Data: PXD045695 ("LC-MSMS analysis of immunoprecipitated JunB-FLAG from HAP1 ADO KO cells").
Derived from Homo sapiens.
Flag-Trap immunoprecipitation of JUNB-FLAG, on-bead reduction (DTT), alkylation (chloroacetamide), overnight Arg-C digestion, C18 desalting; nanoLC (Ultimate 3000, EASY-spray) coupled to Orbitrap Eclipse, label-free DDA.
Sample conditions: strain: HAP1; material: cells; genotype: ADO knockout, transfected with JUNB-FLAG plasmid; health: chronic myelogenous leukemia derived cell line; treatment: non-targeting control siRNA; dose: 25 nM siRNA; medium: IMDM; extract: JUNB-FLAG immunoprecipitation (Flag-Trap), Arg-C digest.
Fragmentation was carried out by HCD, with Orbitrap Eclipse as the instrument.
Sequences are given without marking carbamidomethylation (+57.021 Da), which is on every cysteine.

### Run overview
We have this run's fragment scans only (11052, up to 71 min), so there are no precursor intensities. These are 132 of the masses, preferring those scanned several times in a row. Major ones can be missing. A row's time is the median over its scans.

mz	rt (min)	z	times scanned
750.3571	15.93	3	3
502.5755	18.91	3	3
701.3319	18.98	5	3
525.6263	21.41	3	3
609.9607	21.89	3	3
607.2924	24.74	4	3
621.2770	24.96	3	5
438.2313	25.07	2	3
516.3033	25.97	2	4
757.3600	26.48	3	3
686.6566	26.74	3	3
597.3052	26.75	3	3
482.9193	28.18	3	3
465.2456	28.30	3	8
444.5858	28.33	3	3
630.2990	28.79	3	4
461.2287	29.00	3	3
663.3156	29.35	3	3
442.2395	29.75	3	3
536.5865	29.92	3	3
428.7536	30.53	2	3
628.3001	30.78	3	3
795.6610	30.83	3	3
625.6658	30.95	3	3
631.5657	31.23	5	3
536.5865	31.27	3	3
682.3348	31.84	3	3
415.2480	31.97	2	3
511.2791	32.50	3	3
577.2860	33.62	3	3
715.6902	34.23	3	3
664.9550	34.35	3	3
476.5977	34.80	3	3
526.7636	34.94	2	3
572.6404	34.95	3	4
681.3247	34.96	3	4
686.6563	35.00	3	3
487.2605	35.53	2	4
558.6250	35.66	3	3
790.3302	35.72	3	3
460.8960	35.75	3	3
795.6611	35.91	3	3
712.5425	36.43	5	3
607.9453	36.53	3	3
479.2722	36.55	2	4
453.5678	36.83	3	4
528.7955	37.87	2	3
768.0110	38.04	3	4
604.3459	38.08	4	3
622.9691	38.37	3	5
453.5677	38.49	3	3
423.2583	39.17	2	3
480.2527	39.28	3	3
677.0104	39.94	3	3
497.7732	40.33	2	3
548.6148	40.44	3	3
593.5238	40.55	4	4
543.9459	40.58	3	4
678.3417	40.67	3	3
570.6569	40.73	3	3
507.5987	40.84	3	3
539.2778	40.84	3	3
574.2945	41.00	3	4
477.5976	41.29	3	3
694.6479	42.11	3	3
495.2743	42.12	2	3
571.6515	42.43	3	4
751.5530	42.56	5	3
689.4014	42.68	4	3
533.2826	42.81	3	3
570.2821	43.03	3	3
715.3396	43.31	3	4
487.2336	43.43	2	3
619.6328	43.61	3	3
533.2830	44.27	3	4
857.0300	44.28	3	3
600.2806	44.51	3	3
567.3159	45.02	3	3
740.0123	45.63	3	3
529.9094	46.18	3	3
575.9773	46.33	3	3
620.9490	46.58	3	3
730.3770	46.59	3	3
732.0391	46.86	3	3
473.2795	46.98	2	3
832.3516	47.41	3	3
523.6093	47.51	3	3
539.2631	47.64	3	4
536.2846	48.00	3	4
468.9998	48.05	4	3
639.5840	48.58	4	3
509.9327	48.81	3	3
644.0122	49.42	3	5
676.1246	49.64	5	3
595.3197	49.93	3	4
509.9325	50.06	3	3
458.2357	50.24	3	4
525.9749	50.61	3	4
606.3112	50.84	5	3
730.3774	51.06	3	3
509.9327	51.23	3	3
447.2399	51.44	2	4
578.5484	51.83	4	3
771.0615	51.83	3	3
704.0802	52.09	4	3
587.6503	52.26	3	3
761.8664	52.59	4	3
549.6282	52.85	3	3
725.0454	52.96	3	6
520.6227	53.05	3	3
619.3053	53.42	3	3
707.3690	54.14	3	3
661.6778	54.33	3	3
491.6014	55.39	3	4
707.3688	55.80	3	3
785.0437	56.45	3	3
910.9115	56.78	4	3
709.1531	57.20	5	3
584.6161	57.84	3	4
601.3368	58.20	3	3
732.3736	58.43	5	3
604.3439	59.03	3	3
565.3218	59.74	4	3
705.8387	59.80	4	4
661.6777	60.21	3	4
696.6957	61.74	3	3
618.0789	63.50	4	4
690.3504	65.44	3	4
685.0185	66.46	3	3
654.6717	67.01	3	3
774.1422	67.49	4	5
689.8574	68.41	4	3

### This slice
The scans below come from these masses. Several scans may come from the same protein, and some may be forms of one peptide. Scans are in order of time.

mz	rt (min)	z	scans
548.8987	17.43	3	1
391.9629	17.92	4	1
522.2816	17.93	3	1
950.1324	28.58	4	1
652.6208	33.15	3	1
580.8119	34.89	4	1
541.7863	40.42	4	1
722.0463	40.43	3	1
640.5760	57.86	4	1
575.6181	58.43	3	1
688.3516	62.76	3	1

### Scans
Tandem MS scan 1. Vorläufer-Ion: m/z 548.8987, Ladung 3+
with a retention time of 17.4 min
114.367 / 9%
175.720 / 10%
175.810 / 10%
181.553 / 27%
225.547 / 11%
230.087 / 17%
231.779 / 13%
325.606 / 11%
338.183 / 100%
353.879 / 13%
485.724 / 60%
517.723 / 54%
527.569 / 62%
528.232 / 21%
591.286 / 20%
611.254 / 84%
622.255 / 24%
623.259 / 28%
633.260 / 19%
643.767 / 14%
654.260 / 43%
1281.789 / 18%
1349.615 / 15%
Ion assignments: 338.183 y2 | 611.254 b5 | 527.569 precursor-CH4SO³⁺ | 485.724 y7-CH4SO²⁺ | 517.723 y7²⁺ | 654.260 b10²⁺ | 643.767 y9²⁺
Peptide: SRDHDYRDM(+15.99)DYR 0.90

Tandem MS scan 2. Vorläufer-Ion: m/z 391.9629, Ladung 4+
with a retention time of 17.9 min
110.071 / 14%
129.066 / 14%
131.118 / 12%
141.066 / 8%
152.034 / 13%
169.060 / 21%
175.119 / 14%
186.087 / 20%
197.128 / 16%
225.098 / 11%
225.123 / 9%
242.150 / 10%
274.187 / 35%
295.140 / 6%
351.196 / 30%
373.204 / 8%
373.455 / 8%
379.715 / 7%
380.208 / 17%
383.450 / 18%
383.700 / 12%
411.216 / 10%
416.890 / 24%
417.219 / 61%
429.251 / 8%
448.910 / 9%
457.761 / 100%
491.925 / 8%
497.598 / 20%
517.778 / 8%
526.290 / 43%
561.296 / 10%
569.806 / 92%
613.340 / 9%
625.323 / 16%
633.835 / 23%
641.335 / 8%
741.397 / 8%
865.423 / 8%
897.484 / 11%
Ion assignments: 457.761 y8²⁺ | 569.806 y10²⁺ | 526.290 y9²⁺ | 274.187 y2 | 351.196 y9³⁺ | 633.835 y11²⁺ | 169.060 b2-NH3 | 186.087 b2 | 380.208 y10³⁺ | 625.323 y11-NH3²⁺ | 110.071 imm H | 175.119 y1 | 225.098 int(SH) | 897.484 y8-NH3 | 561.296 y10-NH3²⁺ | 242.150 int(QL) | 613.340 y5-NH3 | 741.397 y6-NH3 | 429.251 y7²⁺ | 517.778 y9-NH3²⁺ | 379.715 y6²⁺
Peptide: GQLQSHGVQAREVR 0.99

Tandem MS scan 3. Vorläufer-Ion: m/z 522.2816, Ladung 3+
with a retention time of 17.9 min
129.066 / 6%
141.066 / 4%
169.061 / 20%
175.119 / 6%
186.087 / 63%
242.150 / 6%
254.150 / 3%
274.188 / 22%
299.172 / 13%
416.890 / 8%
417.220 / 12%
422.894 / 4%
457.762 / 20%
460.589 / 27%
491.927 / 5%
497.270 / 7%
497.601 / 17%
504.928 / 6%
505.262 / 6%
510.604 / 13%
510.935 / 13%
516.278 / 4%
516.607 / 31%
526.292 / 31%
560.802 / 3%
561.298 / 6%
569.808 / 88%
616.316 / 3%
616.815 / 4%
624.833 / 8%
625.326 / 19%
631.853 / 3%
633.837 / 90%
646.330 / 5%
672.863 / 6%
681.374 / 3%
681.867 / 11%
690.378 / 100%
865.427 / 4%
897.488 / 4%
Same neutral mass as scan 2, in a different charge state and at about the same time. The peaks in common include that scan's b2, y1, y2, y8²⁺, y9²⁺, y10²⁺ and y11²⁺.
Ion assignments: 690.378 y12²⁺ | 633.837 y11²⁺ | 569.808 y10²⁺ | 186.087 b2 | 526.292 y9²⁺ | 516.607 precursor-NH3³⁺ | 460.589 y12³⁺ | 274.188 y2 | 457.762 y8²⁺ | 169.061 b2-NH3 | 625.326 y11-NH3²⁺ | 299.172 b3 | 681.867 y12-NH3²⁺ | 624.833 y11-H2O²⁺ | 175.119 y1 | 242.150 int(QL) | 561.298 y10-NH3²⁺ | 646.330 b12²⁺ | 422.894 y11³⁺ | 516.278 precursor-H2O³⁺ | 897.488 y8-NH3 | 560.802 y10-H2O²⁺ | 681.374 y12-H2O²⁺
Peptide: GQLQSHGVQAREVR 0.99

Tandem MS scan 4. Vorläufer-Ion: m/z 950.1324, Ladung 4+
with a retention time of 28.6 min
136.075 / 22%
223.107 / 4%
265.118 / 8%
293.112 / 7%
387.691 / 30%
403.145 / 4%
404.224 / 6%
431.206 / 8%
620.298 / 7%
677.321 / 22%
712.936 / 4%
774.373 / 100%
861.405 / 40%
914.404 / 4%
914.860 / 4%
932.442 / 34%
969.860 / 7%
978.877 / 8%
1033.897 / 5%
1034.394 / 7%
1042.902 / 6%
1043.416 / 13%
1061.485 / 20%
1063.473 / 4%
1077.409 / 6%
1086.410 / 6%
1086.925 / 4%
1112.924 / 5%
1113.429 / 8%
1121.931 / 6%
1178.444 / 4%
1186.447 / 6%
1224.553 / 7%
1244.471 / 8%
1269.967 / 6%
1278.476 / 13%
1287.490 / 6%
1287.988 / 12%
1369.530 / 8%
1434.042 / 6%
Ion assignments: 774.373 y7 | 861.405 y8 | 932.442 y9 | 387.691 y7²⁺ | 136.075 imm Y | 677.321 y6 | 1061.485 y10 | 1278.476 b23-H2O²⁺ | 1287.988 b23²⁺ iso1 | 978.877 b17²⁺ | 1113.429 b20-NH3²⁺ | 431.206 y8²⁺ | 265.118 a2 | 293.112 b2 | 620.298 y5 | 1224.553 y11 | 1034.394 b18-NH3²⁺ | 969.860 b17-H2O²⁺ | 1077.409 b19-H2O²⁺ | 1121.931 b20²⁺ | 1186.447 b21²⁺ | 1086.410 b19²⁺ | 404.224 y3 | 1287.490 b23²⁺ | 1042.902 b18²⁺ | 1033.897 b18-H2O²⁺ | 1112.924 b20-H2O²⁺ | 403.145 int(SAED)
Peptide: EYGSQEGKHDYDDSSEEQSAEDSYEASPGSETQR 0.90

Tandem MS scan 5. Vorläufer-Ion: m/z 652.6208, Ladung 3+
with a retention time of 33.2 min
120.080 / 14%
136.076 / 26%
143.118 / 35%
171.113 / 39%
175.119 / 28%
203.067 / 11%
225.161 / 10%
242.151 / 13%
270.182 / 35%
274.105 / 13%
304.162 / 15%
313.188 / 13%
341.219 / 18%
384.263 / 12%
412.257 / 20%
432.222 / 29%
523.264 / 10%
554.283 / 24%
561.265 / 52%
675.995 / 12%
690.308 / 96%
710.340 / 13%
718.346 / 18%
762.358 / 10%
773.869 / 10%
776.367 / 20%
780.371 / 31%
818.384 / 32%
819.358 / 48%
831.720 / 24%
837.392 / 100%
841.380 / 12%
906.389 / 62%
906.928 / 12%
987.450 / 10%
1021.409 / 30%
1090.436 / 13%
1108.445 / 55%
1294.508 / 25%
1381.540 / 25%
Ion assignments: 690.308 y5 | 906.389 y7 | 1108.445 y9 | 561.265 y4 | 819.358 y6 | 171.113 b2 | 143.118 a2 | 270.182 b3 | 1021.409 y8 | 432.222 y3 | 175.119 y1 | 136.076 imm Y | 1381.540 y12 | 1294.508 y11 | 412.257 b5 | 341.219 b4 | 304.162 y2 | 274.105 int(SGE) | 242.151 int(VAA) | 1090.436 y9-H2O | 384.263 a5 | 203.067 int(SD)
Peptide: GLVAAYSGESDSEEEQER 0.99

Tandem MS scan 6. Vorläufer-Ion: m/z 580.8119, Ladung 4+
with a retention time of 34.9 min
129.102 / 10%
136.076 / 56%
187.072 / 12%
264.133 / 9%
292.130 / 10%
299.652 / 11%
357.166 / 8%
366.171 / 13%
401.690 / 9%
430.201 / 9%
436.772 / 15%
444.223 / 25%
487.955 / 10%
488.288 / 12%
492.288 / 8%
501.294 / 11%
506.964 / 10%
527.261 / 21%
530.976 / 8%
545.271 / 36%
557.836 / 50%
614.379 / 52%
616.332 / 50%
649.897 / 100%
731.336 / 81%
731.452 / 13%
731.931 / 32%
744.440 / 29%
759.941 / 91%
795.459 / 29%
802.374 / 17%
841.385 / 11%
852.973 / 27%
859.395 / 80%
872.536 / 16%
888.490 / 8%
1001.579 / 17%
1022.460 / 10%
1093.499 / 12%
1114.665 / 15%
Ion assignments: 649.897 y12²⁺ | 759.941 y14²⁺ | 731.336 b7 | 859.395 b9 | 136.076 imm Y | 614.379 y11²⁺ | 557.836 y10²⁺ | 545.271 b5 | 744.440 y7 | 795.459 y15²⁺ | 852.973 y16²⁺ | 444.223 b4 | 527.261 b5-H2O | 1001.579 y9 | 802.374 b8 | 872.536 y8 | 436.772 y8²⁺ | 1114.665 y10 | 366.171 b7²⁺ | 1093.499 b11 | 187.072 int(AD) | 488.288 y4 | 299.652 b6-H2O²⁺ | 841.385 b9-H2O | 501.294 y9²⁺ | 487.955 y13³⁺ | 1022.460 b10 | 292.130 int(AGY) | 506.964 y14³⁺ | 401.690 b8²⁺ | 264.133 b5-H2O²⁺ | 430.201 b9²⁺ | 357.166 b7-H2O²⁺ | 492.288 y9-H2O²⁺ | 888.490 y17²⁺
Peptide: RESATADAGYAILEKKGALAER 0.99

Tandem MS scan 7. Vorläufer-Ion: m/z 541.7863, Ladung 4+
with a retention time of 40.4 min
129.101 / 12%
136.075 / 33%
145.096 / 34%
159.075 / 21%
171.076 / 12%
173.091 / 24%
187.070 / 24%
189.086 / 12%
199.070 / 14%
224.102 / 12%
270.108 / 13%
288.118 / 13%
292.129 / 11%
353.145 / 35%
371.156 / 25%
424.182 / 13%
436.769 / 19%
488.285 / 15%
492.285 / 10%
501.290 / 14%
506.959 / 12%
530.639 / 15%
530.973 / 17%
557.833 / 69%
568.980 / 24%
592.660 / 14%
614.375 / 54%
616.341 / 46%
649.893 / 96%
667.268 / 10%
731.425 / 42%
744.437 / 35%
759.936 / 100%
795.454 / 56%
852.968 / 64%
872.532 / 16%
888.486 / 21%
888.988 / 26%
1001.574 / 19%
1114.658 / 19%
Compared with scan 6, this peptide measures about 156.10 Da lighter. The peaks in common include scan 6's y10²⁺, y11²⁺, y12²⁺, y14²⁺, y14³⁺, y15²⁺, y16²⁺ and y17²⁺. Shifted by that mass: that scan's b4 to 288.118 (b3 here).
Ion assignments: 759.936 y14²⁺ | 649.893 y12²⁺ | 557.833 y10²⁺ | 852.968 y16²⁺ | 795.454 y15²⁺ | 614.375 y11²⁺ | 616.341 y6 | 731.425 y13²⁺ | 744.437 y7 | 145.096 int(AT-CO) | 136.075 imm Y | 888.988 y17²⁺ iso1 | 371.156 b4-H2O | 173.091 int(AT) | 568.980 y16³⁺ | 187.070 int(AD) | 888.486 y17²⁺ | 159.075 int(SA) | 1114.658 y10 | 436.769 y8²⁺ | 1001.574 y9 | 530.973 y15³⁺ iso1 | 872.532 y8 | 530.639 y15³⁺ | 488.285 y4 | 501.290 y9²⁺ | 199.070 b2-H2O | 592.660 y17³⁺ | 288.118 b3 | 270.108 b3-H2O | 506.959 y14³⁺ | 189.086 a2 | 292.129 int(AGY) | 492.285 y9-H2O²⁺
Peptide: ESATADAGYAILEKKGALAER 0.99

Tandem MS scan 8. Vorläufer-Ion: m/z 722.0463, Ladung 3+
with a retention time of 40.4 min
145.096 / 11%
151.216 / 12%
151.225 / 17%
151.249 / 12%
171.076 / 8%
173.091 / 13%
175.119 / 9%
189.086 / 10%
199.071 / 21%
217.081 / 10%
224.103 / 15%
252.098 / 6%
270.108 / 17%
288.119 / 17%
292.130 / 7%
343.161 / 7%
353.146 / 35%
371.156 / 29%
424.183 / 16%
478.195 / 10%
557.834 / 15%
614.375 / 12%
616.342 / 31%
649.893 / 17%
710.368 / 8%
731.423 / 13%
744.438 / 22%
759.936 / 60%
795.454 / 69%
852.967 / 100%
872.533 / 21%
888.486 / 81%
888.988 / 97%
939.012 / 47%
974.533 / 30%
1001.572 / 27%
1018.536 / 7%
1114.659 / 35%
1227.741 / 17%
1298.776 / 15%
Same neutral mass as scan 7, at another charge and at about the same time. Shared peaks include that scan's y10²⁺, y11²⁺, y12²⁺, y13²⁺, y14²⁺, y15²⁺, y16²⁺ and y17²⁺.
Ion assignments: 852.967 y16²⁺ | 888.988 y17²⁺ iso1 | 888.486 y17²⁺ | 795.454 y15²⁺ | 759.936 y14²⁺ | 939.012 y18²⁺ | 1114.659 y10 | 616.342 y6 | 974.533 y19²⁺ | 371.156 b4-H2O | 1001.572 y9 | 744.438 y7 | 199.071 b2-H2O | 872.533 y8 | 270.108 b3-H2O | 649.893 y12²⁺ | 1227.741 y11 | 288.119 b3 | 1298.776 y12 | 557.834 y10²⁺ | 731.423 y13²⁺ | 173.091 int(AT) | 614.375 y11²⁺ | 145.096 int(AT-CO) | 217.081 b2 | 189.086 a2 | 175.119 y1 | 292.130 int(AGY)
Peptide: ESATADAGYAILEKKGALAER 0.99

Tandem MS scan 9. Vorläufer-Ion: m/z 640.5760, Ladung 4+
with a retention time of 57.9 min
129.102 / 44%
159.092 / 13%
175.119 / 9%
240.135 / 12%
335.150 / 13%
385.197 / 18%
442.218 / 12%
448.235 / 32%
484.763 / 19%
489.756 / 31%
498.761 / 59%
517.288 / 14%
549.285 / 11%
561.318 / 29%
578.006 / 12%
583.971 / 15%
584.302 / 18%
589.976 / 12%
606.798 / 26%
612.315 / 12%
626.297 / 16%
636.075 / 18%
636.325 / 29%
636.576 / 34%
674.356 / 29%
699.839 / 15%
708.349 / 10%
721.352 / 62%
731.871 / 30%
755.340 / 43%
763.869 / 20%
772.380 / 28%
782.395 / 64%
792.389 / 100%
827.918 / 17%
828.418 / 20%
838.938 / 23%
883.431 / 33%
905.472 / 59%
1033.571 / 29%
Ion assignments: 792.389 y6 | 782.395 y12²⁺ | 721.352 y5 | 498.761 b9²⁺ | 905.472 y7 | 755.340 b7 | 636.576 precursor-NH3⁴⁺ iso1 | 883.431 b8 | 448.235 y3 | 489.756 b9-H2O²⁺ | 731.871 y11²⁺ | 674.356 y10²⁺ | 1033.571 y8 | 636.325 precursor-NH3⁴⁺ | 561.318 y4 | 606.798 b11²⁺ | 838.938 y13²⁺ | 763.869 b13²⁺ | 828.418 b14²⁺ iso1 | 636.075 precursor-H2O⁴⁺ | 827.918 b14²⁺ | 626.297 b6 | 699.839 b12²⁺ | 517.288 y8²⁺ | 335.150 y2 | 159.092 imm W | 442.218 b8²⁺ | 589.976 b15³⁺ | 549.285 b10²⁺ | 175.119 y1
Peptide: GGPEREEKLTDWQKLACLLCR 0.99

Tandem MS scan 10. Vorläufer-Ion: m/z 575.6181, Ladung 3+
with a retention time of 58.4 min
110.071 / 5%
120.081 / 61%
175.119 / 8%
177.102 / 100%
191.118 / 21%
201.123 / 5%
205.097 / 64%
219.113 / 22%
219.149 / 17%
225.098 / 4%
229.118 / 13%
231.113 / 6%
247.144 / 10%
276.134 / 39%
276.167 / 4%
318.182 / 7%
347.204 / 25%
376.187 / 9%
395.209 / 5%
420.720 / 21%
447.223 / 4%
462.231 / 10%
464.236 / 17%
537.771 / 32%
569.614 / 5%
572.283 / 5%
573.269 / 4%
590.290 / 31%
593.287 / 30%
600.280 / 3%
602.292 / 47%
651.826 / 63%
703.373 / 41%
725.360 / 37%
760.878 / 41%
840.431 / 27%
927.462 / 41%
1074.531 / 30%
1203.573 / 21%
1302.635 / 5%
Ion assignments: 177.102 a2 | 205.097 b2 | 651.826 y11²⁺ | 120.081 imm F | 602.292 y10²⁺ | 703.373 y6 | 760.878 y13²⁺ | 927.462 y8 | 276.134 b3 | 725.360 y12²⁺ | 537.771 y9²⁺ | 590.290 y5 | 593.287 y10-H2O²⁺ | 1074.531 y9 | 840.431 y7 | 347.204 y3 | 219.113 int(FA) | 1203.573 y10 | 191.118 int(FA-CO) | 420.720 y7²⁺ | 219.149 int(FV-CO) | 464.236 y8²⁺ | 229.118 int(VE) | 247.144 int(FV) | 462.231 y4 | 376.187 int(FVE) | 175.119 y1 | 318.182 int(AFV) | 572.283 y5-H2O | 569.614 precursor-H2O³⁺ | 1302.635 y11 | 201.123 int(VE-CO) | 110.071 imm H | 276.167 y2 | 225.098 int(SH) | 447.223 int(AFVE) | 573.269 y5-NH3
Peptide: GFAFVEFSHLQDATR 0.99

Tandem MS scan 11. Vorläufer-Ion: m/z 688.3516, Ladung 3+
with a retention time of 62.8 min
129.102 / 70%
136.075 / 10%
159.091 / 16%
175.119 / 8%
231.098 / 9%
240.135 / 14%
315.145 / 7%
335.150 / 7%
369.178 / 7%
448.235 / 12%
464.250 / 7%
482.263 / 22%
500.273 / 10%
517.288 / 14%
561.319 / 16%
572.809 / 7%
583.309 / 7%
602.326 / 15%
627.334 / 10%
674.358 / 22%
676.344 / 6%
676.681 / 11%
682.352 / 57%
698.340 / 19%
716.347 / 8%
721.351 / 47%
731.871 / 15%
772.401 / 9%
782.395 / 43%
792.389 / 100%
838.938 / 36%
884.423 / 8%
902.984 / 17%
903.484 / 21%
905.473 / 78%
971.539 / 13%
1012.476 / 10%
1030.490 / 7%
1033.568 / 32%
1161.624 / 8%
Relative to scan 9, the neutral mass is about 496.24 Da lighter. Shared peaks include that scan's y6, y7, y8, y8²⁺, y10²⁺, y11²⁺, y12²⁺ and y13²⁺.
Ion assignments: 792.389 y6 | 905.473 y7 | 682.352 precursor-H2O³⁺ | 721.351 y5 | 782.395 y12²⁺ | 838.938 y13²⁺ | 1033.568 y8 | 674.358 y10²⁺ | 482.263 b4-H2O | 903.484 y14²⁺ iso1 | 698.340 b6-H2O | 902.984 y14²⁺ | 159.091 imm W | 561.319 y4 | 602.326 y14³⁺ | 731.871 y11²⁺ | 517.288 y8²⁺ | 448.235 y3 | 500.273 b4 | 1012.476 b8-H2O | 627.334 b10-H2O²⁺ | 231.098 a2 | 175.119 y1 | 884.423 b7-H2O | 716.347 b6 | 1161.624 y9 | 1030.490 b8 | 315.145 int(WQ) | 335.150 y2 | 572.809 y9-NH3²⁺ | 369.178 b3-H2O | 583.309 b5-H2O
Peptide: EEKLTDWQKLACLLCR 0.99

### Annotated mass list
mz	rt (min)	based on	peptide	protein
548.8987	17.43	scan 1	SRDHDYRDM(+15.99)DYR	RBM10
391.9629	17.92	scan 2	GQLQSHGVQAREVR	RBM10
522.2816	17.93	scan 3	GQLQSHGVQAREVR	RBM10
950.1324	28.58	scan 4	EYGSQEGKHDYDDSSEEQSAEDSYEASPGSETQR	RBM10
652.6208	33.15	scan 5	GLVAAYSGESDSEEEQER	RBM10
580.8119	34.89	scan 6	RESATADAGYAILEKKGALAER	RBM10
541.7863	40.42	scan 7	ESATADAGYAILEKKGALAER	RBM10
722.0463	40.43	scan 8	ESATADAGYAILEKKGALAER	RBM10
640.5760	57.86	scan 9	GGPEREEKLTDWQKLACLLCR	RBM10
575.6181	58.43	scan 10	GFAFVEFSHLQDATR	RBM10
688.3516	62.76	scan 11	EEKLTDWQKLACLLCR	RBM10

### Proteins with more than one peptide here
- Scans 1, 2, 3, 4, 5, 6, 7, 8, 9, 10 and 11: 9 peptides of RNA-binding protein 10 (RBM10, P98175). These scans cover residues 31-42, 47-80, 147-160, 172-186, 685-706 and 727-765 of its 930 residues.